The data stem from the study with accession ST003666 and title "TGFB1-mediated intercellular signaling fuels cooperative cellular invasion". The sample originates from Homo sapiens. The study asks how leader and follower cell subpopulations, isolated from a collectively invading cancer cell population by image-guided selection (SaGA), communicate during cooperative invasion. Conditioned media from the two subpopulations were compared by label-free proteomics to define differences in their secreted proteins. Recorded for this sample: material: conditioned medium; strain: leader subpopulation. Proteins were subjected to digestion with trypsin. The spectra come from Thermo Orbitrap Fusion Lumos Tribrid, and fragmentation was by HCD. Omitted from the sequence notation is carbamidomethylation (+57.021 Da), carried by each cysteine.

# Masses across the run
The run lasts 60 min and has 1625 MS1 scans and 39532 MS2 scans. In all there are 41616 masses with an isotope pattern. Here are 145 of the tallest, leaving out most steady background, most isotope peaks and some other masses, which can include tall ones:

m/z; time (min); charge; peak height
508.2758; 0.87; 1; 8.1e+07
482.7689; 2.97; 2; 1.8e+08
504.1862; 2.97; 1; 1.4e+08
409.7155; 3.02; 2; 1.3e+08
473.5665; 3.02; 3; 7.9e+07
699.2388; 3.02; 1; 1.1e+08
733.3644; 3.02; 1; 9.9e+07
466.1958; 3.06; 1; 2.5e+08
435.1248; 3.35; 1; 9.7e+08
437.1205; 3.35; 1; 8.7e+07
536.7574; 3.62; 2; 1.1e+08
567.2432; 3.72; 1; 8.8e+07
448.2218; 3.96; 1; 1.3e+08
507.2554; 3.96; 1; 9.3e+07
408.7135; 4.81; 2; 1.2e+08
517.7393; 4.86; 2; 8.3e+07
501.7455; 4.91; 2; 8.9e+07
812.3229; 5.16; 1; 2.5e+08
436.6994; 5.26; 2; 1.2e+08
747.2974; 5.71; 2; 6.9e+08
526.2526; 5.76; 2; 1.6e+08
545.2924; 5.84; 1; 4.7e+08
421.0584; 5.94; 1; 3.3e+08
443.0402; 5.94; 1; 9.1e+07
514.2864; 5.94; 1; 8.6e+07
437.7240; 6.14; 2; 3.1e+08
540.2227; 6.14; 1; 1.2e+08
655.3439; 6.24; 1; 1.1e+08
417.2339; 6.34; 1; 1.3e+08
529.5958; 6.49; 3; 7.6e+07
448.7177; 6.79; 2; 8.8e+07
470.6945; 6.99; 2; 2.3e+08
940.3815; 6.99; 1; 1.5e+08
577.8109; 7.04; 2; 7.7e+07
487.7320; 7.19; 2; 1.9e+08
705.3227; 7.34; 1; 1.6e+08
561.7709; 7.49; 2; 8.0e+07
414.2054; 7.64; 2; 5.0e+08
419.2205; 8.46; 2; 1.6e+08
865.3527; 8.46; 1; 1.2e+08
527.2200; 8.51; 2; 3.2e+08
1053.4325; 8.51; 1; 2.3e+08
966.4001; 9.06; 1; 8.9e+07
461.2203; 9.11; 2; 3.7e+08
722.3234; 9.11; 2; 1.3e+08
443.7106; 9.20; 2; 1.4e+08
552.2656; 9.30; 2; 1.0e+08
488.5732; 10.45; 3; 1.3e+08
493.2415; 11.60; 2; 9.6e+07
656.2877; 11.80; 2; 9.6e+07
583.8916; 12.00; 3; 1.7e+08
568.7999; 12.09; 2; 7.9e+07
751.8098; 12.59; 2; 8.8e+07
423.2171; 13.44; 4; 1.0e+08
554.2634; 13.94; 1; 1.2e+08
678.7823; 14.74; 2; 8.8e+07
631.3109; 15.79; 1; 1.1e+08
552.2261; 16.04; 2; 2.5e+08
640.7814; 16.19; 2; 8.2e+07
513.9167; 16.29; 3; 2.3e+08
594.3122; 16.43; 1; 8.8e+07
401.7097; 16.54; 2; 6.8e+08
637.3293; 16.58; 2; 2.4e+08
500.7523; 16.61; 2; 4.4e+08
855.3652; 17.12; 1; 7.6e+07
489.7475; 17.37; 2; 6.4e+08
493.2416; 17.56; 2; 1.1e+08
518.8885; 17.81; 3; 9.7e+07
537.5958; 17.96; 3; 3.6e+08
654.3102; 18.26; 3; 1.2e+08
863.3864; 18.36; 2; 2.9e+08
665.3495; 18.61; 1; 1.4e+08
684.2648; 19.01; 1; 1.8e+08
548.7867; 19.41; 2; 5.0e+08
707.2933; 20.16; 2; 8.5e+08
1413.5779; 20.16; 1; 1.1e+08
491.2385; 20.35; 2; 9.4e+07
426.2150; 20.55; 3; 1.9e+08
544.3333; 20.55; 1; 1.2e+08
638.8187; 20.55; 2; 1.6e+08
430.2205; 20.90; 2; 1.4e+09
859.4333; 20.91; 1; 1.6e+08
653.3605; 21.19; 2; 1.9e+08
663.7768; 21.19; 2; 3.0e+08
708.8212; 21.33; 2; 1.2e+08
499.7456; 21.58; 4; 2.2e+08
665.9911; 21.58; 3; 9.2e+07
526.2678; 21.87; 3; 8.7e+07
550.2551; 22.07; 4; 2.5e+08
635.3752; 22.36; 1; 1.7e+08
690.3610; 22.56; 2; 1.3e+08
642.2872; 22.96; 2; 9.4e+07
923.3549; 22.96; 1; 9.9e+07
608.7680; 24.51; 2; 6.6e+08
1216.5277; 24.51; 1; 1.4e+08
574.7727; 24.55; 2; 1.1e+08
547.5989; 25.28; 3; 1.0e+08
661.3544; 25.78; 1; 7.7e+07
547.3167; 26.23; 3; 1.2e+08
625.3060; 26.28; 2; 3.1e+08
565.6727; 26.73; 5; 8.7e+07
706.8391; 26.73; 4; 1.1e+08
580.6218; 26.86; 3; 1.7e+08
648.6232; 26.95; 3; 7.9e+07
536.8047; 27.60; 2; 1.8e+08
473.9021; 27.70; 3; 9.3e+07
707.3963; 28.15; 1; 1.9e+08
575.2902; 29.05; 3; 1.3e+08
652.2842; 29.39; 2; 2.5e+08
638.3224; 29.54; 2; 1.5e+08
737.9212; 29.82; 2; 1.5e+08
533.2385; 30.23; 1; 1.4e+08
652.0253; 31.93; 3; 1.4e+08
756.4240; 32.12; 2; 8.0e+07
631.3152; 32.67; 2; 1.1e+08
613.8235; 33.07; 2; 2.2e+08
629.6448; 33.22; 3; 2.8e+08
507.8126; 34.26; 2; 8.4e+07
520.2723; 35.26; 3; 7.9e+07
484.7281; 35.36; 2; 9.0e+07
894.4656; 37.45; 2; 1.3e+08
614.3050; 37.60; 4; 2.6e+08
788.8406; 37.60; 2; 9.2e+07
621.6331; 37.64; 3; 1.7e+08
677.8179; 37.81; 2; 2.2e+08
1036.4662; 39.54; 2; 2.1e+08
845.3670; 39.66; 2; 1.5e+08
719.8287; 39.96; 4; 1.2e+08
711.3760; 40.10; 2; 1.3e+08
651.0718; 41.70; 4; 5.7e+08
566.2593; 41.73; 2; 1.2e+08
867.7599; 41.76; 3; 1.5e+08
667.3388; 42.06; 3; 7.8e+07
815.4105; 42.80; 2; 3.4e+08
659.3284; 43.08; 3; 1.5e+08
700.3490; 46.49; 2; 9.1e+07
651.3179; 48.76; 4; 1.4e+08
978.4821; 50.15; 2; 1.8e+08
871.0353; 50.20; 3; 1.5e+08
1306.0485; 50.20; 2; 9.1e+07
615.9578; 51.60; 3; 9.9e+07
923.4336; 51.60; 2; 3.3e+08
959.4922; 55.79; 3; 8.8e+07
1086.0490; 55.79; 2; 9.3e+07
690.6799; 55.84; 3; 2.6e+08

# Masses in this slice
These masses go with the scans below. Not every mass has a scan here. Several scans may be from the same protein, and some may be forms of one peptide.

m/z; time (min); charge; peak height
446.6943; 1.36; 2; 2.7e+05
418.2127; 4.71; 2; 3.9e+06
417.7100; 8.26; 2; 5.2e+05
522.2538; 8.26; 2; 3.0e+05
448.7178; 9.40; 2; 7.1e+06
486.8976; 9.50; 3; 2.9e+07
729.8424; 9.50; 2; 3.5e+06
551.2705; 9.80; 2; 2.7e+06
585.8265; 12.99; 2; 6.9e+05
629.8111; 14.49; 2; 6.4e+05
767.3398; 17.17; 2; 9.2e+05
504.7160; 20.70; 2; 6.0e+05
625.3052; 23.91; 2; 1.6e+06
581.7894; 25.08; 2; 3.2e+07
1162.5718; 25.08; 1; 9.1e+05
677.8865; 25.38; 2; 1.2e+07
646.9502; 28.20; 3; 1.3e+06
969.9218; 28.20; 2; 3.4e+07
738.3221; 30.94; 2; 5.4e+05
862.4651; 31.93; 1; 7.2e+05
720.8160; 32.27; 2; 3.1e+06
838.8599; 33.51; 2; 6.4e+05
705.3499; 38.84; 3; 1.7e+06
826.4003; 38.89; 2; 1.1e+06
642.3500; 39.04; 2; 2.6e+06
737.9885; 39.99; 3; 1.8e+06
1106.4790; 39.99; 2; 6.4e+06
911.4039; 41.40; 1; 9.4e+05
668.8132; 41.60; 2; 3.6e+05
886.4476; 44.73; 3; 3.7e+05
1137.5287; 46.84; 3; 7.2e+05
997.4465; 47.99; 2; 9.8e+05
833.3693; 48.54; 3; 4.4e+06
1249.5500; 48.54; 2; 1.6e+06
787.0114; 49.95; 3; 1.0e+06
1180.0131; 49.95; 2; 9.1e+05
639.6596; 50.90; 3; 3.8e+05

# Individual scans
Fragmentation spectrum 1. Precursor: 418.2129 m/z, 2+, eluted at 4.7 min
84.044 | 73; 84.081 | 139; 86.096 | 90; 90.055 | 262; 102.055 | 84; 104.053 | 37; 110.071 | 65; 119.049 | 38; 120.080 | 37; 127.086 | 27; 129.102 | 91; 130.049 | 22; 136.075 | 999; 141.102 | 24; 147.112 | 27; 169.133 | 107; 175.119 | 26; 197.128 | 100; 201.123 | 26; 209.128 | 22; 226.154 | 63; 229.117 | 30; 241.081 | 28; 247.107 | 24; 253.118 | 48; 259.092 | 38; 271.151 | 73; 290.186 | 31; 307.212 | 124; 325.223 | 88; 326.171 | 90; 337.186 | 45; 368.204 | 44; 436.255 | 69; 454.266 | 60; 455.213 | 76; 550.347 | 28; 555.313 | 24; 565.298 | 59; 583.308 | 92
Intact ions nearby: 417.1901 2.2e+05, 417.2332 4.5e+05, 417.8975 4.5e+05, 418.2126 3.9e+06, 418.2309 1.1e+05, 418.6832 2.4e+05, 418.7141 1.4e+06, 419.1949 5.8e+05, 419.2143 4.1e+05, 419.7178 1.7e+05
Match: KPVEEYA
Reliability: 0.98
Source protein: Serotransferrin (TF, P02787)
Assigned peaks:
imm. E-H2O	84.044
imm. K-NH3	84.081
y1	90.055
imm. E	102.055
imm. Y	136.075
int. PV-CO	169.133
int. PV	197.128
int. VE-CO	201.123
b2-NH3	209.128
b2	226.154
int. VE	229.117
int. EE-H2O	241.081
y2	253.118
int. EE	259.092
b3-H2O	307.212
b3	325.223
int. PVE	326.171
b4-H2O	436.255
b4	454.266
int. PVEE	455.213
a5	555.313
b5-H2O	565.298
b5	583.308

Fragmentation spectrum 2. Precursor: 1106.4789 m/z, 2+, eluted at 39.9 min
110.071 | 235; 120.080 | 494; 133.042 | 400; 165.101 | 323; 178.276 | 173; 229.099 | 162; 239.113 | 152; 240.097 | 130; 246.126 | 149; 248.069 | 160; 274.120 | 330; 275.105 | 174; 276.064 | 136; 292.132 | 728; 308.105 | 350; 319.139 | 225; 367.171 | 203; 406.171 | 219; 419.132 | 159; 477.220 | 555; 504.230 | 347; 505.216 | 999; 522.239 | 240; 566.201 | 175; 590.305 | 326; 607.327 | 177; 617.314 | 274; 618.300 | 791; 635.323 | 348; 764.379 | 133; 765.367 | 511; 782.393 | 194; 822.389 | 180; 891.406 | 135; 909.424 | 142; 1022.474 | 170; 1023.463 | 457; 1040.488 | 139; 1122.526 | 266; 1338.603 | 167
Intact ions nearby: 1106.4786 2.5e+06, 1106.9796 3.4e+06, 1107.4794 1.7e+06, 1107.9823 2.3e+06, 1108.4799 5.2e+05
Match: QQQHLFGSNVTDCSGNFCL
Reliability: 0.90
Source protein: Serotransferrin (TF, P02787)
Assigned peaks:
imm. H	110.071
imm. F	120.080
imm. C(cam)	133.042
b2-H2O	239.113
b2-NH3	240.097
int. CS	248.069
y2-H2O	274.120
int. DC	276.064
y2	292.132
int. FC	308.105
int. GNF	319.139
b3-H2O	367.171
int. FGSN	406.171
int. CSGN	419.132
b4-H2O	504.230
b4-NH3	505.216
b4	522.239
a5	607.327
b5-H2O	617.314
b5-NH3	618.300
b5	635.323
b6-H2O	764.379
b6-NH3	765.367
b6	782.393
b7-NH3	822.389
b8-NH3	909.424
b9-H2O	1022.474
b9-NH3	1023.463
b9	1040.488
b10-NH3	1122.526
b12-NH3	1338.603

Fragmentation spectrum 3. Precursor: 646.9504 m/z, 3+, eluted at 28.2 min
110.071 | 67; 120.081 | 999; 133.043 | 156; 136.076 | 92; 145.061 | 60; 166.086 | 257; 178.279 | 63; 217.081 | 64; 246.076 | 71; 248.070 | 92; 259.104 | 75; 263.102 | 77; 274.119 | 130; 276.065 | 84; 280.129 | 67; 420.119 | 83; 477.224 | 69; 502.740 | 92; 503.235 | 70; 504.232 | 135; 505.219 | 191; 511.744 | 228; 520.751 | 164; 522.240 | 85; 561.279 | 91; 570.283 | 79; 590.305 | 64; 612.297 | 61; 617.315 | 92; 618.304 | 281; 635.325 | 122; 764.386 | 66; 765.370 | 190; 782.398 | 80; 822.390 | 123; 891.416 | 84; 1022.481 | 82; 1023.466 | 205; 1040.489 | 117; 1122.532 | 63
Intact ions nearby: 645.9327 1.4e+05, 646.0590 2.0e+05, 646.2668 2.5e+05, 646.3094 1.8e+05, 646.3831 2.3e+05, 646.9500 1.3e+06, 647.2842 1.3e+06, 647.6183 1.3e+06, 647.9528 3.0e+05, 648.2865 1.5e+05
Relative to scan 2, this peptide measures about 273.11 Da lighter. The peaks in common include that scan's b4, b5, b6 and b9.
Match: QQQHLFGSNVTDCSGNF
Reliability: 0.90
Source protein: Serotransferrin (TF, P02787)
Assigned peaks:
imm. H	110.071
imm. F	120.081
imm. C(cam)	133.043
int. GS	145.061
y1	166.086
int. TD	217.081
int. CS	248.070
int. GSN	259.104
y2-NH3	263.102
int. DC	276.065
y2	280.129
int. DCSG	420.119
b4-H2O	504.232
b4-NH3	505.219
b9-H2O(2+)	511.744
b9(2+)	520.751
b4	522.240
b10-H2O(2+)	561.279
b10(2+)	570.283
b11-NH3(2+)	612.297
b5-H2O	617.315
b5-NH3	618.304
b5	635.325
b6-H2O	764.386
b6-NH3	765.370
b6	782.398
b7-NH3	822.390
b9-H2O	1022.481
b9-NH3	1023.466
b9	1040.489
b10-NH3	1122.532

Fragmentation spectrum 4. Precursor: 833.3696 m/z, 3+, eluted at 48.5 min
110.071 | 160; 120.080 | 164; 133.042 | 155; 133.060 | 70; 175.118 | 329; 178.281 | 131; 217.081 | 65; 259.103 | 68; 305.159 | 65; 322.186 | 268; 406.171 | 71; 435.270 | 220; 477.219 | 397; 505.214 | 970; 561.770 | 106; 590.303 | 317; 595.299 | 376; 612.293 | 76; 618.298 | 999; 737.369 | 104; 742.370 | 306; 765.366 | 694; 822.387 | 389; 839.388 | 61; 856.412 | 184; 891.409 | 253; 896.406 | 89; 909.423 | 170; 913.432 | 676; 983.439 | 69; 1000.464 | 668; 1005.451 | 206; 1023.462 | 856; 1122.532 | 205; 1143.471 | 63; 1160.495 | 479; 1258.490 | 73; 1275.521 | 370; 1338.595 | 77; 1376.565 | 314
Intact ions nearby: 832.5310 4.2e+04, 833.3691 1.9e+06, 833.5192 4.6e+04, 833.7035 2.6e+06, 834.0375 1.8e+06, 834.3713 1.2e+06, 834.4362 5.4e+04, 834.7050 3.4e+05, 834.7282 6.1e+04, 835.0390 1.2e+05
Match: [Gln->pyro-Glu]-QQQHLFGSNVTDCSGNFCLFR
Reliability: 0.99
Source protein: Serotransferrin (TF, P02787)
Assigned peaks:
imm. H	110.071
imm. F	120.080
imm. C(cam)	133.042
y1	175.118
int. TD	217.081
int. GSN	259.103
y2-NH3	305.159
y2	322.186
int. FGSN	406.171
y3	435.270
a4	477.219
b4	505.214
b10(2+)	561.770
a5	590.303
y4	595.299
b11(2+)	612.293
b5	618.298
a6	737.369
y5	742.370
b6	765.366
b7	822.387
y6-NH3	839.388
y6	856.412
b8-H2O	891.409
y7-NH3	896.406
b8	909.423
y7	913.432
y8-NH3	983.439
y8	1000.464
b9-H2O	1005.451
b9	1023.462
b10	1122.532
y9-NH3	1143.471
y9	1160.495
y10-NH3	1258.490
y10	1275.521
b12	1338.595
y11	1376.565

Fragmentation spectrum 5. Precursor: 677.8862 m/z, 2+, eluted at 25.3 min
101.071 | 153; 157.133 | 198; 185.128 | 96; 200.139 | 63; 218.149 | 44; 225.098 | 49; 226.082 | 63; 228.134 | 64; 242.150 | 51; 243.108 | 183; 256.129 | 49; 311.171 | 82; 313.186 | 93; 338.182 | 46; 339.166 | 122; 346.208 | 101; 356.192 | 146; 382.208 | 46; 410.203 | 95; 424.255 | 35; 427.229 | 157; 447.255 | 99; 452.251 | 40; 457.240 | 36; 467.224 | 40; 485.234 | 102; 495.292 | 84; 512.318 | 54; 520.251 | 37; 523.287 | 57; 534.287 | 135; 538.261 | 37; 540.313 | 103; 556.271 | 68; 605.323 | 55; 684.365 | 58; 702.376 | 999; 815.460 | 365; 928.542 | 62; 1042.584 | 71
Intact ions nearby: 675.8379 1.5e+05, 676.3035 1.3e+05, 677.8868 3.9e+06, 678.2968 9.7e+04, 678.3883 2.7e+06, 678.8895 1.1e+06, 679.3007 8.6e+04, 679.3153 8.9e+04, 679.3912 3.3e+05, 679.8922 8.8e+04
Match: ALQNIIPASTGAAK
Reliability: 0.99
Source protein: Glyceraldehyde-3-phosphate dehydrogenase (GAPDH, P04406)
Assigned peaks:
imm. Q	101.071
a2	157.133
b2	185.128
y2-H2O	200.139
y2	218.149
int. NI	228.134
int. LQ	242.150
int. QN	243.108
int. PAS	256.129
b3	313.186
y4	346.208
int. LQN	356.192
b4-NH3	410.203
b4	427.229
y5	447.255
int. PASTGA	485.234
a5	512.318
b5-NH3	523.287
y6	534.287
b5	540.313
y7	605.323
y8-H2O	684.365
y8	702.376
y9	815.460
y10	928.542
y11	1042.584

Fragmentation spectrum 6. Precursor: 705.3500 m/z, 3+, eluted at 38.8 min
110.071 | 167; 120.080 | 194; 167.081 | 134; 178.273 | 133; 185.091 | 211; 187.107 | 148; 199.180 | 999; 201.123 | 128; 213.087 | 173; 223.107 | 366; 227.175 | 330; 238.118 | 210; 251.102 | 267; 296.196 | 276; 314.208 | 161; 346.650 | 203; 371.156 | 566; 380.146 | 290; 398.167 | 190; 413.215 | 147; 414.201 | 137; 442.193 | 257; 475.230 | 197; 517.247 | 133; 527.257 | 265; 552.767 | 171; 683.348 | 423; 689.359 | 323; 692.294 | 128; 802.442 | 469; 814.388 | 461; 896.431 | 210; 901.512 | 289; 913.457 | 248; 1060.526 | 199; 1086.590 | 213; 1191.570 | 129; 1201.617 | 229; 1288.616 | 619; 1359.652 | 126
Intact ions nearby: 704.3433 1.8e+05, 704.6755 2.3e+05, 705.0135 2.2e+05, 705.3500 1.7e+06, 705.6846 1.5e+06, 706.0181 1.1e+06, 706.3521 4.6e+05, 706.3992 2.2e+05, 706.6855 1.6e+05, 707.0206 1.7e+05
Match: IISAPSADAPMFVMGVNHEK
Reliability: 0.99
Source protein: Glyceraldehyde-3-phosphate dehydrogenase (GAPDH, P04406)
Assigned peaks:
imm. H	110.071
imm. F	120.080
int. PS-H2O	167.081
int. PS	185.091
a2	199.180
int. IS	201.123
b2	227.175
b3-H2O	296.196
b3	314.208
int. PSAD	371.156
y3	413.215
int. PSADA	442.193
y4	527.257
y6	683.348
y7	814.388
y8-NH3	896.431
y8	913.457
y9	1060.526
y10	1191.570
y11	1288.616
y12	1359.652

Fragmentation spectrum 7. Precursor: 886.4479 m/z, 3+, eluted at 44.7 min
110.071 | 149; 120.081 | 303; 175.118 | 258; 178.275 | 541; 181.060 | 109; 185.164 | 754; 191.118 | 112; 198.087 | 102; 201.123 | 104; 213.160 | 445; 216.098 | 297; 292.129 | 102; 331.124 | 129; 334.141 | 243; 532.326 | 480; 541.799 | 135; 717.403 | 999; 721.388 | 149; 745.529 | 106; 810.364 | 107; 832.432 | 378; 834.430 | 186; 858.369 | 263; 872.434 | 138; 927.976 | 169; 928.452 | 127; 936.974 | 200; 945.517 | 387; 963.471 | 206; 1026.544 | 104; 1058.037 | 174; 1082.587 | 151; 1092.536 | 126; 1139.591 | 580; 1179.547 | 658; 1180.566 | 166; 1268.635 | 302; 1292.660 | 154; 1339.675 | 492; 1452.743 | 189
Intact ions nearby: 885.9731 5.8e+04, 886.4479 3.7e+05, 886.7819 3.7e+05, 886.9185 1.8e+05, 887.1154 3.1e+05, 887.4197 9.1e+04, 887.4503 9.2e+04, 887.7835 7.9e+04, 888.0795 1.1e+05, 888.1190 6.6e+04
Match: VLSQDGSVQSGFLAEGHLDGQPFLR
Reliability: 0.99
Source protein: MHC class I polypeptide-related sequence B (MICB, Q29980)
Assigned peaks:
imm. H	110.071
imm. F	120.081
y1	175.118
a2	185.164
int. SQ-H2O	198.087
int. LS	201.123
b2	213.160
int. SQ	216.098
int. SGF	292.129
int. SQD	331.124
y4	532.326
y9(2+)	541.799
y6	717.403
y7	832.432
y16(2+)	872.434
y17-NH3(2+)	927.976
y8	945.517
y20(2+)	1058.037
y9	1082.587
y10	1139.591
y11	1268.635
y12	1339.675
y13	1452.743

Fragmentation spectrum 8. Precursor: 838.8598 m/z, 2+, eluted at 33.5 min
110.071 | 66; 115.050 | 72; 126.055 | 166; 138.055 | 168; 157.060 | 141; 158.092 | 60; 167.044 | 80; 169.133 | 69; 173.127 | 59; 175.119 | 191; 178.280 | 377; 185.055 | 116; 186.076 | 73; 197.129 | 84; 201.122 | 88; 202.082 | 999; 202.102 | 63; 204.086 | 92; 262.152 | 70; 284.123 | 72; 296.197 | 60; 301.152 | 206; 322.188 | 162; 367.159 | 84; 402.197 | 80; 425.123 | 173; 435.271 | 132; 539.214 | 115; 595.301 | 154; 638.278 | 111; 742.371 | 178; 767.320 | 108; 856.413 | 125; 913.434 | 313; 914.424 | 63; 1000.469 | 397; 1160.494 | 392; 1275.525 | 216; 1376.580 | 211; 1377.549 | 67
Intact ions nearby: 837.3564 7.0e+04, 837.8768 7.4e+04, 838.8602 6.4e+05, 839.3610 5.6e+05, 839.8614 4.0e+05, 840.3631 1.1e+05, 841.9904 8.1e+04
Relative to scan 4, this peptide measures about 821.38 Da lighter. The peaks in common include scan 4's y4, y5, y6, y7, y8, y9, y10 and y11. Moved by the same mass: scan 4's b9 to 202.082 (b2 here), b10 to 301.152 (b3 here).
Match: SNVTDCSGNFCLFR
Reliability: 0.99
Source protein: Serotransferrin (TF, P02787)
Assigned peaks:
y1-NH3	158.092
int. VT-CO	173.127
y1	175.119
b2-NH3	185.055
int. VT	201.122
b2	202.082
b3-NH3	284.123
b3	301.152
y2	322.188
b4	402.197
y3	435.271
y4	595.301
y5	742.371
y6	856.413
y7	913.434
y8	1000.469
y9	1160.494
y10	1275.525
y11	1376.580

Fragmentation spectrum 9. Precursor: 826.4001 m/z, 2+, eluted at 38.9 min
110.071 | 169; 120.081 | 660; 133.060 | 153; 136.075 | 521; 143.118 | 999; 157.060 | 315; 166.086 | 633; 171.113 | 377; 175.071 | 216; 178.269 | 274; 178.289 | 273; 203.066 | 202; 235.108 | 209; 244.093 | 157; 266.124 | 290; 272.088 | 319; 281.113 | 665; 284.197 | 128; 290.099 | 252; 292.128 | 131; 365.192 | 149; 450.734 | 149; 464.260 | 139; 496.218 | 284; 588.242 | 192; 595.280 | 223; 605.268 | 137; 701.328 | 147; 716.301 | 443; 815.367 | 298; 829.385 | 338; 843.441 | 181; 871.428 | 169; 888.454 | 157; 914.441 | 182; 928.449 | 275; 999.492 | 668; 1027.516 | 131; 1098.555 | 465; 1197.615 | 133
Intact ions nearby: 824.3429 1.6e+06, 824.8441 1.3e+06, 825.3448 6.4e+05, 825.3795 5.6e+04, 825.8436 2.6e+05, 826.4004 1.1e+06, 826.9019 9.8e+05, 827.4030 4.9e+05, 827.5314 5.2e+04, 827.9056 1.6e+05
Match: GILGYTEHQVVSSDF
Reliability: 0.99
Source protein: Glyceraldehyde-3-phosphate dehydrogenase (GAPDH, P04406)
Assigned peaks:
imm. H	110.071
imm. F	120.081
imm. Y	136.075
a2	143.118
int. SS-H2O	157.060
y1	166.086
b2	171.113
int. SS	175.071
int. SD	203.066
int. HQ	266.124
int. SSD-H2O	272.088
y2	281.113
b3	284.197
int. SSD	290.099
int. HQV	365.192
int. HQVV	464.260
int. TEHQ	496.218
a8	843.441
b8	871.428
b9	999.492
b10	1098.555
b11	1197.615

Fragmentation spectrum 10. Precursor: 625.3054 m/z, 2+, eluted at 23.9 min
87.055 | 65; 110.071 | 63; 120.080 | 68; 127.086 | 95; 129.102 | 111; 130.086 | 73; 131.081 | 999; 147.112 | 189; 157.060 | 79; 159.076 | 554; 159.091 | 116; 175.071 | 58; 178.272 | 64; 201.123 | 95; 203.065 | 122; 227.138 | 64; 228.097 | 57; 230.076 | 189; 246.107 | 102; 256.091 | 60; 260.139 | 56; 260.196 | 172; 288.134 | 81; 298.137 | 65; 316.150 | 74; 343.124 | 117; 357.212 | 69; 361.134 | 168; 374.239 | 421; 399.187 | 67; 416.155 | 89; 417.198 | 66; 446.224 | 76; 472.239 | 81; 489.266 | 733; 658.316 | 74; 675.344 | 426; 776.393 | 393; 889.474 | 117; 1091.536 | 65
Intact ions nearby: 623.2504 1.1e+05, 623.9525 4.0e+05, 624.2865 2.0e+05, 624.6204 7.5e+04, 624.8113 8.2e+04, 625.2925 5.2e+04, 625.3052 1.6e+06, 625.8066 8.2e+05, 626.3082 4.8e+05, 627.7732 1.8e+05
Match: SASDLTWDNLK
Reliability: 0.99
Source protein: Serotransferrin (TF, P02787)
Assigned peaks:
imm. N	87.055
y1-H2O	129.102
y1-NH3	130.086
a2	131.081
y1	147.112
b2	159.076
imm. W	159.091
int. SD-CO	175.071
int. SD	203.065
b3-H2O	228.097
int. DN	230.076
b3	246.107
int. TW-CO	260.139
y2	260.196
int. TW	288.134
int. SDL-H2O	298.137
int. SDL	316.150
b4-H2O	343.124
y3-NH3	357.212
b4	361.134
y3	374.239
int. WDN	416.155
int. SDLT	417.198
y4-NH3	472.239
y4	489.266
y5-NH3	658.316
y5	675.344
y6	776.393
y7	889.474
y9	1091.536

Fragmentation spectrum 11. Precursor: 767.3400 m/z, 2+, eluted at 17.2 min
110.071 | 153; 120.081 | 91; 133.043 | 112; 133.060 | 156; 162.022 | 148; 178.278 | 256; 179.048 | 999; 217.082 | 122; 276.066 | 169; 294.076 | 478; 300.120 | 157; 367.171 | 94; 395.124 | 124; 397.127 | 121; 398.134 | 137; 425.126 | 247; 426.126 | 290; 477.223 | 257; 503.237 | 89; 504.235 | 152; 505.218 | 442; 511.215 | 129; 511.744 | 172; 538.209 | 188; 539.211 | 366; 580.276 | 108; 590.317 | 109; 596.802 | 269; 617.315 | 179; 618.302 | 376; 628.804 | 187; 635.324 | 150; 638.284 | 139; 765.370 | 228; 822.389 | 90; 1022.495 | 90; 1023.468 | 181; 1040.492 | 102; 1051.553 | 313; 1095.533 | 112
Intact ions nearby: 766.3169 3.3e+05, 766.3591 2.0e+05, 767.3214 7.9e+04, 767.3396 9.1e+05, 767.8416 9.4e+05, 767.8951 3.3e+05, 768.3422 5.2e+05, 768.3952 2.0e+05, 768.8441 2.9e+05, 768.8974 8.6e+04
Match: QQQHLFGSNVTDC
Reliability: 0.90
Source protein: Serotransferrin (TF, P02787)
Assigned peaks:
imm. H	110.071
imm. F	120.081
imm. C(cam)	133.043
y1	179.048
int. TD	217.082
y2-H2O	276.066
y2	294.076
b3-H2O	367.171
y3	395.124
b4-H2O	504.235
b4-NH3	505.218
b9-H2O(2+)	511.744
b5-H2O	617.315
b5-NH3	618.302
b5	635.324
b6-NH3	765.370
b7-NH3	822.389
b9-NH3	1023.468
b9	1040.492

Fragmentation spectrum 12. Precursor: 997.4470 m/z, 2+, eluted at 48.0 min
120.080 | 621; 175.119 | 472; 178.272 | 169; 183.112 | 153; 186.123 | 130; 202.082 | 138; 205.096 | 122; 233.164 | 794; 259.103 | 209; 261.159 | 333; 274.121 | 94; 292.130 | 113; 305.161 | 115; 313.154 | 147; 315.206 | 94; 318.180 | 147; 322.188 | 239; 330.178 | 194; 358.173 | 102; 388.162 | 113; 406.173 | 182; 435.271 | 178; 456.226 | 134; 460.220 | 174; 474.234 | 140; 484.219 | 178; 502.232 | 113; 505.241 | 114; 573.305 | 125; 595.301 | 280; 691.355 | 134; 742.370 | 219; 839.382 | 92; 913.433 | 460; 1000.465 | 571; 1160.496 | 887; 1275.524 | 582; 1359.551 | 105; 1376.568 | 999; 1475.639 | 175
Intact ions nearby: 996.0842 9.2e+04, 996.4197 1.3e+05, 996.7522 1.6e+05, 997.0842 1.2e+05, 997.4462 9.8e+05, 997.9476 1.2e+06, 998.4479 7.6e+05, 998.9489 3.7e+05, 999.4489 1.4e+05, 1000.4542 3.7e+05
Relative to scan 8, the neutral mass is about 317.17 Da heavier. Shared peaks include scan 8's y3, y4, y5, y7, y8, y9, y10 and y11.
Match: LFGSNVTDCSGNFCLFR
Reliability: 0.99
Source protein: Serotransferrin (TF, P02787)
Assigned peaks:
imm. F	120.080
y1	175.119
int. SN	202.082
int. FG	205.096
a2	233.164
int. GSN	259.103
b2	261.159
int. CL	274.121
int. FGS	292.130
y2-NH3	305.161
b3	318.180
y2	322.188
int. GSNV	358.173
int. FGSN	406.173
y3	435.271
b5-NH3	502.232
y4	595.301
y5	742.370
y6-NH3	839.382
y7	913.433
y8	1000.465
y9	1160.496
y10	1275.524
y11-NH3	1359.551
y11	1376.568
y12	1475.639

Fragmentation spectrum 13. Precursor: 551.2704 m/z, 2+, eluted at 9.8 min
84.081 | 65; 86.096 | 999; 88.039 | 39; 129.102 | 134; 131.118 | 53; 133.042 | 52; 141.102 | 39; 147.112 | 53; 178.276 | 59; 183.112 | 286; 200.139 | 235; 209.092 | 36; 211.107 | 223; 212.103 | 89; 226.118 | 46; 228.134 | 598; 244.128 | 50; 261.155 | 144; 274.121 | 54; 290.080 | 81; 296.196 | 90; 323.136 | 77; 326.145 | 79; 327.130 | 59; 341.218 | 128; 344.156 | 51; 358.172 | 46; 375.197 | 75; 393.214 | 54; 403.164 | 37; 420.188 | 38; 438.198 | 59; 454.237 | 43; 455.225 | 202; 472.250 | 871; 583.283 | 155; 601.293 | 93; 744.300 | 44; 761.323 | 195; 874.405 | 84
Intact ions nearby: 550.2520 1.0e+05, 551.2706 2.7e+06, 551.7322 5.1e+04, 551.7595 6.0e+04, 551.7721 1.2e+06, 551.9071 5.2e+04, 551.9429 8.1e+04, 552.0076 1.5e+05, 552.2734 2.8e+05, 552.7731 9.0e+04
Match: LNLCEPNNK
Reliability: 0.99
Source protein: Serotransferrin (TF, P02787)
Assigned peaks:
imm. K-NH3	84.081
imm. L/I	86.096
y1-H2O	129.102
imm. C(cam)	133.042
y1	147.112
a2	200.139
b2-NH3	211.107
int. PN	212.103
b2	228.134
y2-NH3	244.128
y2	261.155
int. LC	274.121
int. CE	290.080
int. PNN	326.145
b3	341.218
y3-NH3	358.172
y3	375.197
int. LCE	403.164
y4-H2O	454.237
y4-NH3	455.225
y4	472.250
y5-H2O	583.283
y5	601.293
y6-NH3	744.300
y6	761.323
y7	874.405

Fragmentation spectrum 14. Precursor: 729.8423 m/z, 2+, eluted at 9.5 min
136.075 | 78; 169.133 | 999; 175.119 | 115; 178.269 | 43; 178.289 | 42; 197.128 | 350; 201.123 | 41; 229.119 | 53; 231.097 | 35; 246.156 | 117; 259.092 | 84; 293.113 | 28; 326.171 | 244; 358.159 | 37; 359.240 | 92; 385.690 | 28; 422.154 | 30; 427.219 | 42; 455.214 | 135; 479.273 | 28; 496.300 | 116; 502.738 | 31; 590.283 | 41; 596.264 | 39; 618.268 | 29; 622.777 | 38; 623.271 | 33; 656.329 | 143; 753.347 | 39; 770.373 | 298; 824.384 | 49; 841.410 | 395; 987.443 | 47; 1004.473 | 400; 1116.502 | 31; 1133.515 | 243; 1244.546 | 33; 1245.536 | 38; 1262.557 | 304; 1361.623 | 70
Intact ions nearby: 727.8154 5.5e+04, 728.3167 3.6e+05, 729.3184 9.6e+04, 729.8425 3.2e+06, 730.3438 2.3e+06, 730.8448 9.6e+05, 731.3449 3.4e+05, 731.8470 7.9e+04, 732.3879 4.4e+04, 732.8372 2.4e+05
Match: PVEEYANCHLAR
Reliability: 0.99
Source protein: Serotransferrin (TF, P02787)
Assigned peaks:
imm. Y	136.075
a2	169.133
y1	175.119
b2	197.128
int. VE-CO	201.123
int. VE	229.119
int. EE-CO	231.097
y2	246.156
int. EE	259.092
int. EY	293.113
b3	326.171
int. VEE	358.159
y3	359.240
y6(2+)	385.690
int. EEY	422.154
a4	427.219
b4	455.214
y4-NH3	479.273
y4	496.300
y8(2+)	502.738
y10-H2O(2+)	622.777
y10-NH3(2+)	623.271
y5	656.329
y6-NH3	753.347
y6	770.373
y7-NH3	824.384
y7	841.410
y8-NH3	987.443
y8	1004.473
y9	1133.515
y10-H2O	1244.546
y10-NH3	1245.536
y10	1262.557
y11	1361.623

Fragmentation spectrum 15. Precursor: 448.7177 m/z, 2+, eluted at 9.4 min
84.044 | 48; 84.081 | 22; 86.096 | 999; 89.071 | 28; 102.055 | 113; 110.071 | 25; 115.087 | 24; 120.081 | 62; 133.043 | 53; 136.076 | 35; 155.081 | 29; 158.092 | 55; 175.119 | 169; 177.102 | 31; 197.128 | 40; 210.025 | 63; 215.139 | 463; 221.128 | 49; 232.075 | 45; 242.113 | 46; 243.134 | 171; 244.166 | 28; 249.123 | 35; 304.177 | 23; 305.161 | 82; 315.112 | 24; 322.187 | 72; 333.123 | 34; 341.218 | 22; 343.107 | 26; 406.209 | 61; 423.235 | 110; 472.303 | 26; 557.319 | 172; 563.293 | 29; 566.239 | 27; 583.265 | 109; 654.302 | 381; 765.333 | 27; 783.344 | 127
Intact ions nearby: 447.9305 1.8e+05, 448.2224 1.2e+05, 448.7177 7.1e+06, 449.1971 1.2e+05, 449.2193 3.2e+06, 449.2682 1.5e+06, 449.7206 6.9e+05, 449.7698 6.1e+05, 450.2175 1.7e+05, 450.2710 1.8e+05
Match: LEACTFR
Reliability: 0.99
Source protein: Serotransferrin (TF, P02787)
Assigned peaks:
imm. E-H2O	84.044
imm. L/I	86.096
imm. E	102.055
imm. F	120.081
imm. C(cam)	133.043
y1-NH3	158.092
y1	175.119
a2	215.139
int. TF-CO	221.128
int. AC	232.075
b2	243.134
int. TF	249.123
y2-H2O	304.177
y2-NH3	305.161
int. ACT-H2O	315.112
y2	322.187
int. ACT	333.123
y3-NH3	406.209
y3	423.235
y4-NH3	566.239
y4	583.265
y5	654.302
y6-H2O	765.333
y6	783.344

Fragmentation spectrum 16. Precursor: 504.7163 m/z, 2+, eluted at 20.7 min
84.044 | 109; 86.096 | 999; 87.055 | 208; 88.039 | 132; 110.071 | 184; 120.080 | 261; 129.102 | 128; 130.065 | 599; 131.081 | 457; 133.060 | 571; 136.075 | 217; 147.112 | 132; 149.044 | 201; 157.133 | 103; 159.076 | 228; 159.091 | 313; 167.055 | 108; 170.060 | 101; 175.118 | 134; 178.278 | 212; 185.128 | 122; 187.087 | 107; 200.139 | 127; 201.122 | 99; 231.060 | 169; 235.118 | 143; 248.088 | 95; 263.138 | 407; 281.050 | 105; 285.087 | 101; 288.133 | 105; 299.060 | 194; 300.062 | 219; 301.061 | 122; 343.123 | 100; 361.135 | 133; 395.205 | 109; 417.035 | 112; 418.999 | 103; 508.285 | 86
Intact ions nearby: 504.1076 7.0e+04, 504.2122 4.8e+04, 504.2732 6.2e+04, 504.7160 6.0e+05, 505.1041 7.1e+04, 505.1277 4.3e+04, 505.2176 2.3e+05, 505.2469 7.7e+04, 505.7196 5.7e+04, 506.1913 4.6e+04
Relative to scan 10, the neutral mass is about 241.18 Da lighter. The peaks in common include scan 10's b2 and b4. Shifted by that mass: that scan's y3 to 133.060 (y1 here), y4 to 248.088 (y2 here).
Match: SASDLTWDN
Reliability: 0.98
Source protein: Serotransferrin (TF, P02787)
Assigned peaks:
imm. L/I	86.096
imm. N	87.055
imm. D	88.039
a2	131.081
y1	133.060
b2	159.076
imm. W	159.091
y2-NH3	231.060
y2	248.088
b4-H2O	343.123
b4	361.135

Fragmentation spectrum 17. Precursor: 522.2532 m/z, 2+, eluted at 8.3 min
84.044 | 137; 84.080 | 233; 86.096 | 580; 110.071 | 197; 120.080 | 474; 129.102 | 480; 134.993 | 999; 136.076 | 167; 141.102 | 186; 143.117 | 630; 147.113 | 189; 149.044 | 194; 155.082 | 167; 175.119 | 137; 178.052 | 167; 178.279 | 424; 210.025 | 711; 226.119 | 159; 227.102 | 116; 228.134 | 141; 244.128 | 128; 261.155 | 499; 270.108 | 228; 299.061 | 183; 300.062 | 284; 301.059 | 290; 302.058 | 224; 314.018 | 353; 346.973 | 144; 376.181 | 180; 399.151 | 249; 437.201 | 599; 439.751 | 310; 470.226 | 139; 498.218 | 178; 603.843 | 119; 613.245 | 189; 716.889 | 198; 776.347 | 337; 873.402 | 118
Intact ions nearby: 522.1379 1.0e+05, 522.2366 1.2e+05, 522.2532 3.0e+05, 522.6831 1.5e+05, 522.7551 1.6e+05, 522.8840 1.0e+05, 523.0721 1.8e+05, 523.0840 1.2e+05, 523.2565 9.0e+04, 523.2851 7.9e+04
Match: GLPGDEVDNK
Reliability: 0.99
Source protein: DNA-dependent protein kinase catalytic subunit (PRKDC, P78527)
Assigned peaks:
imm. E-H2O	84.044
imm. K-NH3	84.080
imm. L/I	86.096
y1-H2O	129.102
a2	143.117
y1	147.113
y2-NH3	244.128
y2	261.155
int. PGD	270.108
y3	376.181
int. PGDE	399.151
y8(2+)	437.201
int. PGDEV	498.218
int. PGDEVD	613.245
y7	776.347
y8	873.402

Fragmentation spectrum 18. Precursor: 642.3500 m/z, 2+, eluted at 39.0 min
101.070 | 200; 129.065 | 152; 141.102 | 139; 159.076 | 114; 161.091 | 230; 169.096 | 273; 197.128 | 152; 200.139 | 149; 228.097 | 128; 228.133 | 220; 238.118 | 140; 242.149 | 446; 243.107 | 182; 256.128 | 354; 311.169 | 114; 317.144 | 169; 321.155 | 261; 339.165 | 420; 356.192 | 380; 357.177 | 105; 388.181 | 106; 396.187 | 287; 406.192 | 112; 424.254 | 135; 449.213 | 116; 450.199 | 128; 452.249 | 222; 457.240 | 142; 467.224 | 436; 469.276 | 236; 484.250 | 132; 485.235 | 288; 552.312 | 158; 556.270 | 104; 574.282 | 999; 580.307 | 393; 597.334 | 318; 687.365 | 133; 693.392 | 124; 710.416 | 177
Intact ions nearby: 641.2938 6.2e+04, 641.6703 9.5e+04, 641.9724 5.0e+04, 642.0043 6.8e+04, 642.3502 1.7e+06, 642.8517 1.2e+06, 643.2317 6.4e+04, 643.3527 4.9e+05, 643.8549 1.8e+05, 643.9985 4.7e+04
Match: GALQNIIPASTGAA
Reliability: 0.99
Source protein: Glyceraldehyde-3-phosphate dehydrogenase (GAPDH, P04406)
Assigned peaks:
a2	101.070
b2	129.065
int. PA-CO	141.102
int. AS	159.076
y2	161.091
int. PA	169.096
int. NI-CO	200.139
int. NI	228.133
int. PAS-H2O	238.118
b3	242.149
int. QN	243.107
int. PAS	256.128
int. ASTG	317.144
int. LQN	356.192
int. PAST	357.177
y5-H2O	388.181
y5	406.192
b5-NH3	467.224
int. LQNI	469.276
b5	484.250
int. PASTGA	485.235
y7-H2O	556.270
y7	574.282
b6-NH3	580.307
b6	597.334
y8	687.365
b7-NH3	693.392
b7	710.416

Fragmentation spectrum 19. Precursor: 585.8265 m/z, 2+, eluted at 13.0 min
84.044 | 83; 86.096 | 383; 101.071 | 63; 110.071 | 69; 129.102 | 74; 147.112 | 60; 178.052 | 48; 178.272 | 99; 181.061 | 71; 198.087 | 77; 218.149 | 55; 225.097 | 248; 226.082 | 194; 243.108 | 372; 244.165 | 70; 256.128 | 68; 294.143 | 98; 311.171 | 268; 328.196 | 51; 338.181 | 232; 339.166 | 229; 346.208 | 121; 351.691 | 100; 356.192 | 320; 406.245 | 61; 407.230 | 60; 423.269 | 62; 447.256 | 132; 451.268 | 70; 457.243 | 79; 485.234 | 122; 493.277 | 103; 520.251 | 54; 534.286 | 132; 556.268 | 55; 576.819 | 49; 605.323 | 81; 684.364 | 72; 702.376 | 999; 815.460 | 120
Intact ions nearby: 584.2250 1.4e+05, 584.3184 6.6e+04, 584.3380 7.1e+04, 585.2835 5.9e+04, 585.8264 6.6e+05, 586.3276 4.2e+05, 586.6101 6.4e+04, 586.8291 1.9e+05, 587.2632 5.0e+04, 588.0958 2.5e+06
Compared with scan 5, this peptide measures about 184.12 Da lighter. Shared peaks include that scan's y2, y4, y5, y6, y7, y8 and y9. Moved by the same mass: that scan's b4 to 243.108 (b2 here), b5 to 356.192 (b3 here).
Match: QNIIPASTGAAK
Reliability: 0.99
Source protein: Glyceraldehyde-3-phosphate dehydrogenase (GAPDH, P04406) (or a close relative)
Assigned peaks:
imm. Q-NH3	84.044
imm. L/I	86.096
a1	101.071
y1-H2O	129.102
y1	147.112
y2	218.149
b2-H2O	225.097
b2-NH3	226.082
b2	243.108
int. PAS	256.128
a3	328.196
b3-H2O	338.181
b3-NH3	339.166
y4	346.208
y8(2+)	351.691
b3	356.192
y5	447.256
b4-H2O	451.268
int. PASTGA	485.234
y6	534.286
p-H2O(2+)	576.819
y7	605.323
y8-H2O	684.364
y8	702.376
y9	815.460

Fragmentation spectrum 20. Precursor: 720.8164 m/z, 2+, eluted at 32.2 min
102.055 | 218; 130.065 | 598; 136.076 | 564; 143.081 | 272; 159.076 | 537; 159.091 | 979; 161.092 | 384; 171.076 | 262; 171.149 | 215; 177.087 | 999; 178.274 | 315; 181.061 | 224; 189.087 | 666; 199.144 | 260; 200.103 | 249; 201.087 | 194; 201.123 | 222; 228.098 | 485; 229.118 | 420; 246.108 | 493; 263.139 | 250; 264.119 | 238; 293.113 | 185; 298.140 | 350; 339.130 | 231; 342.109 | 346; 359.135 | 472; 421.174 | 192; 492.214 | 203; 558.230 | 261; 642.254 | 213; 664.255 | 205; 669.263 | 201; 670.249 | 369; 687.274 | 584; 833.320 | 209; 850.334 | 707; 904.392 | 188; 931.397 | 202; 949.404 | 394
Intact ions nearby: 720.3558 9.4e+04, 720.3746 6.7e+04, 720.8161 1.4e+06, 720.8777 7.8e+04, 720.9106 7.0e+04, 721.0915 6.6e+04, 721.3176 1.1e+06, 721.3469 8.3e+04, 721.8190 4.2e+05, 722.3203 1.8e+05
Match: WGDAGAEYVVESTG
Reliability: 0.99
Source protein: Glyceraldehyde-3-phosphate dehydrogenase (GAPDH, P04406)
Assigned peaks:
imm. E	102.055
imm. Y	136.076
y2-H2O	159.076
imm. W	159.091
int. ST-CO	161.092
int. ST-H2O	171.076
int. VV-CO	171.149
y2	177.087
int. ST	189.087
int. VV	199.144
int. AGA	200.103
int. AE	201.087
int. VE-CO	201.123
int. VE	229.118
y3-H2O	246.108
int. YV	263.139
y3	264.119
int. EY	293.113
b3	359.135
int. GAEY	421.174
b6	558.230
b7-H2O	669.263
b7	687.274
b8	850.334
b9-H2O	931.397
b9	949.404

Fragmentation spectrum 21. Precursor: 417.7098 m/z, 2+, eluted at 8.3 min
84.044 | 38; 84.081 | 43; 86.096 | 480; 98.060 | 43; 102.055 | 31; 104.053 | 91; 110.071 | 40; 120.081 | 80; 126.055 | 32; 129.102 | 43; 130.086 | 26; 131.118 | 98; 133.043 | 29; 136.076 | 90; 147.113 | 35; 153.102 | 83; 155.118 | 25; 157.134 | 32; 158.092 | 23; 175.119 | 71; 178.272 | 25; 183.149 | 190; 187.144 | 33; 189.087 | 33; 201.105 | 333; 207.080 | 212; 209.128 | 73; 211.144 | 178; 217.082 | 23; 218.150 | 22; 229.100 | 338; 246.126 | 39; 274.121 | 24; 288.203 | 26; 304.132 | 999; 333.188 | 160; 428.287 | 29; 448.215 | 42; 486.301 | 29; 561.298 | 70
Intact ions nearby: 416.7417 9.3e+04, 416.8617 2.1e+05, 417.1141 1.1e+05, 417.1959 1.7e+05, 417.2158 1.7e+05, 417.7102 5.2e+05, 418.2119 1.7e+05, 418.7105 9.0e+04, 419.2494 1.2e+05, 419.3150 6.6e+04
Match: LCLDGTR
Reliability: 0.60
Source protein: Serotransferrin (TF, P02787), if the peptide is right
Assigned peaks:
imm. L/I	86.096
imm. C(cam)	133.043
y1-NH3	158.092
y1	175.119
a2	246.126
b2	274.121
y3	333.188
y4	448.215
y5	561.298

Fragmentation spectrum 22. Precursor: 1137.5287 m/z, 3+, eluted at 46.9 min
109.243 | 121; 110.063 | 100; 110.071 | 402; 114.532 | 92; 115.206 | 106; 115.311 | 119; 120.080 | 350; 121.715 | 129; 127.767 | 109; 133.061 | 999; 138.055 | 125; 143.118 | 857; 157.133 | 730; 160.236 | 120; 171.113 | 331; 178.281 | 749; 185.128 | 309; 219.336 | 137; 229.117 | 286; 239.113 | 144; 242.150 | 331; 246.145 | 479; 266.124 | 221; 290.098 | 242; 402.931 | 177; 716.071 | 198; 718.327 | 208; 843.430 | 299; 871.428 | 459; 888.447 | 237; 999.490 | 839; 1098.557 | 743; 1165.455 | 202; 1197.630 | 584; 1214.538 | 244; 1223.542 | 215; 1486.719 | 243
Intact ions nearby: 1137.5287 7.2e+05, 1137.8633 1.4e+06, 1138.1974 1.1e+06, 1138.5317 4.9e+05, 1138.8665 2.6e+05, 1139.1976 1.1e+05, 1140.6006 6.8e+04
Against scan 9, the neutral mass is about 1758.78 Da heavier. The peaks in common include that scan's b2, b8, b9, b10 and b11.
Match: GILGYTEHQVVSSDFNSDTHSSTFDAGAGIALN
Reliability: 0.90
Source protein: Glyceraldehyde-3-phosphate dehydrogenase (GAPDH, P04406)
Assigned peaks:
imm. H	110.071
imm. F	120.080
y1	133.061
a2	143.118
int. IA-CO	157.133
b2	171.113
int. IA	185.128
y2-NH3	229.117
int. TH	239.113
int. AGI	242.150
y2	246.145
int. HQ	266.124
int. SSD	290.098
a8	843.430
b8	871.428
b9	999.490
b10	1098.557
b11	1197.630
b23-NH3(2+)	1223.542
b14	1486.719

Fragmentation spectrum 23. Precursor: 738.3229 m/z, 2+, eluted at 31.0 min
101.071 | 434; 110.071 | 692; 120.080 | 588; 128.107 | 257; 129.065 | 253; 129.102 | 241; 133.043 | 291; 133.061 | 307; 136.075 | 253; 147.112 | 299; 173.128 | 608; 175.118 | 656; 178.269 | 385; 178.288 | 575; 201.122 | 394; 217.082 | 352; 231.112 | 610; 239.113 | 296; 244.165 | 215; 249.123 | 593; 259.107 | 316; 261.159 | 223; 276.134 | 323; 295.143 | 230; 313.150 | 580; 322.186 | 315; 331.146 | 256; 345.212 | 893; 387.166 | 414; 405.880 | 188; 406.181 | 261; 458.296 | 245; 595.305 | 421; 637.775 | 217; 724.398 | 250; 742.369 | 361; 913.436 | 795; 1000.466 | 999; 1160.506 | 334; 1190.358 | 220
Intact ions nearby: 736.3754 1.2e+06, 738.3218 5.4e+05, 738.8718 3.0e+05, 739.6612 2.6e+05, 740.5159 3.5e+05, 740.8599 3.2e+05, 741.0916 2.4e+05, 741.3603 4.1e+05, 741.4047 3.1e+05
Relative to scan 8, this peptide measures about 201.07 Da lighter. Shared peaks include that scan's y1, y2, y4, y5, y7, y8 and y9. Moved by the same mass: scan 8's b4 to 201.122 (b2 here).
Match: VTDCSGNFCLFR
Reliability: 0.99
Source protein: Serotransferrin (TF, P02787)
Assigned peaks:
imm. F	120.080
imm. C(cam)	133.043
a2	173.128
y1	175.118
b2	201.122
y2	322.186
y4	595.305
y5	742.369
y7	913.436
y8	1000.466
y9	1160.506

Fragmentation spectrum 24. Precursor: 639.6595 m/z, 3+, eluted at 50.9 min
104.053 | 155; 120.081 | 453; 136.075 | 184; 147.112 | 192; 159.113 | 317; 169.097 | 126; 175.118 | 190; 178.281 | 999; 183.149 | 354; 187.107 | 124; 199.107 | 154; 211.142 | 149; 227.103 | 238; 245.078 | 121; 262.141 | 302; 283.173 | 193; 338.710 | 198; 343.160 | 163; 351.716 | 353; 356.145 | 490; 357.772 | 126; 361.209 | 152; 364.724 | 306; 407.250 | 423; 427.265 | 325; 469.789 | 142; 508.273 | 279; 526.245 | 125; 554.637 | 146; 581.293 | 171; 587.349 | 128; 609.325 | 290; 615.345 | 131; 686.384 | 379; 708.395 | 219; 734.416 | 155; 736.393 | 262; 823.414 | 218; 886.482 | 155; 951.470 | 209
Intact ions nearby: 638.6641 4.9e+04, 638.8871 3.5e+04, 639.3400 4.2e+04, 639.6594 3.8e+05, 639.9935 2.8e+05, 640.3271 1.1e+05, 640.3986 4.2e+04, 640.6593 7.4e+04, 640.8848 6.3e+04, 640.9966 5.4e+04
Match: PIPEELGMVQDVTFVDK
Reliability: 0.99
Source protein: Cochlin (COCH, O43405)
Assigned peaks:
imm. M	104.053
imm. F	120.081
y1	147.112
a2	183.149
b2	211.142
y2	262.141
int. VQD	343.160
int. PEE	356.145
y3	361.209
y4	508.273
y5	609.325
y6	708.395
b7	736.393
y7	823.414
y8	951.470

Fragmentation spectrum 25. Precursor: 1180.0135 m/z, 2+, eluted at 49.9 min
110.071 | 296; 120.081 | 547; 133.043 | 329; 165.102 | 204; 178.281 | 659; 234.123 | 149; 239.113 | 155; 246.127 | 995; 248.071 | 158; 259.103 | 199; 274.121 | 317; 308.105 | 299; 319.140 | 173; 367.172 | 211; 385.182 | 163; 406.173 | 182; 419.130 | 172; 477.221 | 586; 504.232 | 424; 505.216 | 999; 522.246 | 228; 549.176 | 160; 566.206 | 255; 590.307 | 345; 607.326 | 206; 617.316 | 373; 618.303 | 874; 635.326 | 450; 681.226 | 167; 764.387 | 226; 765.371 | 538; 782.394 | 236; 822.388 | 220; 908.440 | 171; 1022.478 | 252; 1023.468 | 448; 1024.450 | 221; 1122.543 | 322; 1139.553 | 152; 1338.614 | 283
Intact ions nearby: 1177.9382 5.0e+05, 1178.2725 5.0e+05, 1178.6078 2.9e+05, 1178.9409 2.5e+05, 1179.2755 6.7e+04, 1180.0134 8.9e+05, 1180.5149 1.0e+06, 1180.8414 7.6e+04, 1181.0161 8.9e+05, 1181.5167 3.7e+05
Compared with scan 2, the neutral mass is about 147.07 Da heavier. Shared peaks include that scan's b4, b5 and b6.
Match: QQQHLFGSNVTDCSGNFCLF
Reliability: 0.90
Source protein: Serotransferrin (TF, P02787)
Assigned peaks:
imm. H	110.071
imm. F	120.081
imm. C(cam)	133.043
b2-H2O	239.113
int. CL-CO	246.127
int. CS	248.071
int. GSN	259.103
int. CL	274.121
int. FC	308.105
int. GNF	319.140
b3-H2O	367.172
b3	385.182
int. FGSN	406.173
b4-H2O	504.232
b4-NH3	505.216
b4	522.246
a5	607.326
b5-H2O	617.316
b5-NH3	618.303
b5	635.326
b6-H2O	764.387
b6-NH3	765.371
b6	782.394
b7-NH3	822.388
b8-H2O	908.440
b9-H2O	1022.478
b9-NH3	1023.468
b10-NH3	1122.543
b10	1139.553
b12-NH3	1338.614

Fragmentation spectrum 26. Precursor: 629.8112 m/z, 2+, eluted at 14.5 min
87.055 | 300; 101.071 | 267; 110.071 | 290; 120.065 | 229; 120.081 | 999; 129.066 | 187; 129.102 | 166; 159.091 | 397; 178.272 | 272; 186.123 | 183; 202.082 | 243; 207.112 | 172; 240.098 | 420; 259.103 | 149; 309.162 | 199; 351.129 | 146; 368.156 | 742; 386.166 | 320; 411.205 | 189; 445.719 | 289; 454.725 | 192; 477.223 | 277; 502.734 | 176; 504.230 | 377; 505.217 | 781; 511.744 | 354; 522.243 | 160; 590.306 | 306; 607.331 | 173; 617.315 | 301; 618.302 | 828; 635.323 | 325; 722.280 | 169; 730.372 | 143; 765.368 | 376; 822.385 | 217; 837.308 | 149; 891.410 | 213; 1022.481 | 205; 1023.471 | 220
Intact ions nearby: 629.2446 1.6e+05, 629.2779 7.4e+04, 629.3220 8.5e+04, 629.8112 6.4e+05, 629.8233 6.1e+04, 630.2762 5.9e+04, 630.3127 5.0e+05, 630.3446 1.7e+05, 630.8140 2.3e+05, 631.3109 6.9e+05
Match: QQQHLFGSNVT
Reliability: 0.90
Source protein: Serotransferrin (TF, P02787)
Assigned peaks:
imm. N	87.055
a1	101.071
imm. H	110.071
y1	120.065
imm. F	120.081
int. SN	202.082
b2-NH3	240.098
int. GSN	259.103
b5-H2O(2+)	309.162
b3-NH3	368.156
b7-H2O(2+)	411.205
b8-H2O(2+)	454.725
y5	477.223
b4-H2O	504.230
b4-NH3	505.217
b9-H2O(2+)	511.744
b4	522.243
a5	607.331
b5-H2O	617.315
b5-NH3	618.302
b5	635.323
b6-NH3	765.368
b7-NH3	822.385
b9-H2O	1022.481
b9-NH3	1023.471

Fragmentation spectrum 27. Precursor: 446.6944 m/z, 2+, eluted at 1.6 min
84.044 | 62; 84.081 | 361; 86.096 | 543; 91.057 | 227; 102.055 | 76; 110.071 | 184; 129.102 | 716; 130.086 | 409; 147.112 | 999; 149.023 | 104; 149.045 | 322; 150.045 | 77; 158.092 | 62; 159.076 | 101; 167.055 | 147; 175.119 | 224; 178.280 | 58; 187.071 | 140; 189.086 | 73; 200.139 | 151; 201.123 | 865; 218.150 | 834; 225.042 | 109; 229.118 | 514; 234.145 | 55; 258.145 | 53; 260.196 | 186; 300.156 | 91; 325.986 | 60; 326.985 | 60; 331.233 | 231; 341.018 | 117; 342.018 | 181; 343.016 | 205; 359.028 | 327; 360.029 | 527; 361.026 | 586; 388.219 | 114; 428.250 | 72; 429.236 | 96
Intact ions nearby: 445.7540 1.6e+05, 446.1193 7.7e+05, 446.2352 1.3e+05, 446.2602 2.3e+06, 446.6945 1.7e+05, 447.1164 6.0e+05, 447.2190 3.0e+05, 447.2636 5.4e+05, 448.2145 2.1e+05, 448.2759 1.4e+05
Match: SEGCAPGSK
Reliability: 0.55
Source protein: Serotransferrin (TF, P02787), if the peptide is right
Assigned peaks:
imm. E-H2O	84.044
imm. K-NH3	84.081
imm. E	102.055
y1-H2O	129.102
y1-NH3	130.086
y1	147.112
a2	189.086
y2	234.145
y4	388.219

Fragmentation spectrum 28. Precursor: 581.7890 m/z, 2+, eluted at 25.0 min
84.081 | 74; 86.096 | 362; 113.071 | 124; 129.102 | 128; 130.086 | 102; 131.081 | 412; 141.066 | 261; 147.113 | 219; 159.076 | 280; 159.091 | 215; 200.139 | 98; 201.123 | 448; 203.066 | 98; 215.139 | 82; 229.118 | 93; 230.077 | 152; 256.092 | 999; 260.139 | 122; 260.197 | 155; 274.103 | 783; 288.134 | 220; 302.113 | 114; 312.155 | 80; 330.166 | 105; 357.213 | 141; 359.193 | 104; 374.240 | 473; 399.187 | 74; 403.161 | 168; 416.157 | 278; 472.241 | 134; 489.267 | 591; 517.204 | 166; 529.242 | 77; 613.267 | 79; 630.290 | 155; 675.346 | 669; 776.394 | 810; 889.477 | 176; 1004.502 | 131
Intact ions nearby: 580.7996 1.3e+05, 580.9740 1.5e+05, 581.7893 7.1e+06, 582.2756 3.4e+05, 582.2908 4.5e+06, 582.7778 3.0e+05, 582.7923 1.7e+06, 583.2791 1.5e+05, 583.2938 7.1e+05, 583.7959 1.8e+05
Relative to scan 10, the neutral mass is about 87.03 Da lighter. Recurring here: scan 10's y1, y2, y3, y4, y5, y6 and y7. Shifted by that mass: that scan's b3 to 159.076 (b2 here), b4 to 274.103 (b3 here), y9 to 1004.502 (y8 here).
Match: ASDLTWDNLK
Reliability: 0.99
Source protein: Serotransferrin (TF, P02787)
Assigned peaks:
imm. K-NH3	84.081
imm. L/I	86.096
y1-H2O	129.102
y1-NH3	130.086
a2	131.081
b2-H2O	141.066
y1	147.113
b2	159.076
imm. W	159.091
int. DL-CO	201.123
int. SD	203.066
int. LT	215.139
int. DL	229.118
int. DN	230.077
b3-H2O	256.092
int. TW-CO	260.139
y2	260.197
b3	274.103
int. TW	288.134
int. WD	302.113
int. DLT-H2O	312.155
int. DLT	330.166
y3-NH3	357.213
y3	374.240
int. TWD	403.161
int. WDN	416.157
y4-NH3	472.241
y4	489.267
int. TWDN	517.204
int. WDNL	529.242
y5	675.346
y6	776.394
y7	889.477
y8	1004.502

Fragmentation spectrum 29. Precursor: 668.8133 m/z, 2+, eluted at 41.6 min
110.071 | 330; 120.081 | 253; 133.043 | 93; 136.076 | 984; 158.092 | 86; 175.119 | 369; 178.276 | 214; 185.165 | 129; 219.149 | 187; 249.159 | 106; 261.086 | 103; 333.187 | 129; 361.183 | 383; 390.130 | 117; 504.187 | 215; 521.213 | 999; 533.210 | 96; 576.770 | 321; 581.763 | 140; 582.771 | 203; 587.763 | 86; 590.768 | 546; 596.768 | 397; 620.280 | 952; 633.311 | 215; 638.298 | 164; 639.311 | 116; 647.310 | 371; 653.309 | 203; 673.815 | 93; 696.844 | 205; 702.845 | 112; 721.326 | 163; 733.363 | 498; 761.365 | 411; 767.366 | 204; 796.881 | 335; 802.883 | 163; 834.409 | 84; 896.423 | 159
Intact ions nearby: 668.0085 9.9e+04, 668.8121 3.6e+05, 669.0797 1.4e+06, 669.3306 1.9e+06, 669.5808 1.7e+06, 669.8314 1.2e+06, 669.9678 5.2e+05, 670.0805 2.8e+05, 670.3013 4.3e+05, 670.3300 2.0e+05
Match: D[Dehydrated]YELLCLDGTR
Reliability: 0.70
Source protein: Serotransferrin (TF, P02787), if the peptide is right
Assigned peaks:
imm. C(cam)	133.043
imm. Y	136.076
y1-NH3	158.092
y1	175.119
b2	261.086
y3	333.187
b3	390.130
y6	721.326
y7	834.409

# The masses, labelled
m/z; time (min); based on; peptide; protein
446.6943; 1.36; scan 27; SEGCAPGSK (uncertain); TF, if the peptide is right
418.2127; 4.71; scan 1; KPVEEYA; TF
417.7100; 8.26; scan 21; LCLDGTR (uncertain); TF, if the peptide is right
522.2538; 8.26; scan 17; GLPGDEVDNK; PRKDC
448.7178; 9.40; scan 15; LEACTFR; TF
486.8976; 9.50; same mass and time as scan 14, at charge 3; PVEEYANCHLAR; TF
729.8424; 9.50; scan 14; PVEEYANCHLAR; TF
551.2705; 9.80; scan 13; LNLCEPNNK; TF
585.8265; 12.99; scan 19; QNIIPASTGAAK; GAPDH (or a close relative)
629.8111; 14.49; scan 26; QQQHLFGSNVT; TF
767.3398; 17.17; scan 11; QQQHLFGSNVTDC; TF
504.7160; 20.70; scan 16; SASDLTWDN; TF
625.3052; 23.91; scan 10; SASDLTWDNLK; TF
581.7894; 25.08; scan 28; ASDLTWDNLK; TF
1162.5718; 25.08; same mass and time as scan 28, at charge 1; ASDLTWDNLK; TF
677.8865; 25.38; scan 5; ALQNIIPASTGAAK; GAPDH
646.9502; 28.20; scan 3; QQQHLFGSNVTDCSGNF; TF
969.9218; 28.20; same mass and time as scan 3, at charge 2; QQQHLFGSNVTDCSGNF; TF
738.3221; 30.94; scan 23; VTDCSGNFCLFR; TF
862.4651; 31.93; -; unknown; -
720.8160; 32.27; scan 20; WGDAGAEYVVESTG; GAPDH
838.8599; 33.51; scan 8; SNVTDCSGNFCLFR; TF
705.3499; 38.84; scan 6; IISAPSADAPMFVMGVNHEK; GAPDH
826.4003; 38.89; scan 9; GILGYTEHQVVSSDF; GAPDH
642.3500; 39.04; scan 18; GALQNIIPASTGAA; GAPDH
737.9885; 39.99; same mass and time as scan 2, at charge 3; QQQHLFGSNVTDCSGNFCL; TF
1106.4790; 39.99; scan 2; QQQHLFGSNVTDCSGNFCL; TF
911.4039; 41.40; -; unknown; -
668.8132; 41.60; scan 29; D[Dehydrated]YELLCLDGTR (uncertain); TF, if the peptide is right
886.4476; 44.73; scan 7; VLSQDGSVQSGFLAEGHLDGQPFLR; MICB
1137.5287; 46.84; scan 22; GILGYTEHQVVSSDFNSDTHSSTFDAGAGIALN; GAPDH
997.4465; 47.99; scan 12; LFGSNVTDCSGNFCLFR; TF
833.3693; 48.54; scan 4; [Gln->pyro-Glu]-QQQHLFGSNVTDCSGNFCLFR; TF
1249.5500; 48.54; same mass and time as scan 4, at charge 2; [Gln->pyro-Glu]-QQQHLFGSNVTDCSGNFCLFR; TF
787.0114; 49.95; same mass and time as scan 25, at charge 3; QQQHLFGSNVTDCSGNFCLF; TF
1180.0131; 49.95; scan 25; QQQHLFGSNVTDCSGNFCLF; TF
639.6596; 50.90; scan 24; PIPEELGMVQDVTFVDK; COCH

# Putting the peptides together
- Scans 1, 2, 3, 4, 8, 10, 11, 12, 13, 14, 15, 16, 23, 25, 26 and 28: 16 peptides of Serotransferrin (TF, P02787). These scans cover residues 454-464, 522-530, 588-600, 622-642 and 690-696 of its 698 residues. Scans 21, 27 and 29 may belong here too.
- Scans 5, 6, 9, 18, 19, 20 and 22: 7 peptides of Glyceraldehyde-3-phosphate dehydrogenase (GAPDH, P04406). These scans cover residues 87-100, 120-139, 201-215 and 272-304 of its 335 residues. 1 of the peptides could also come from a close relative.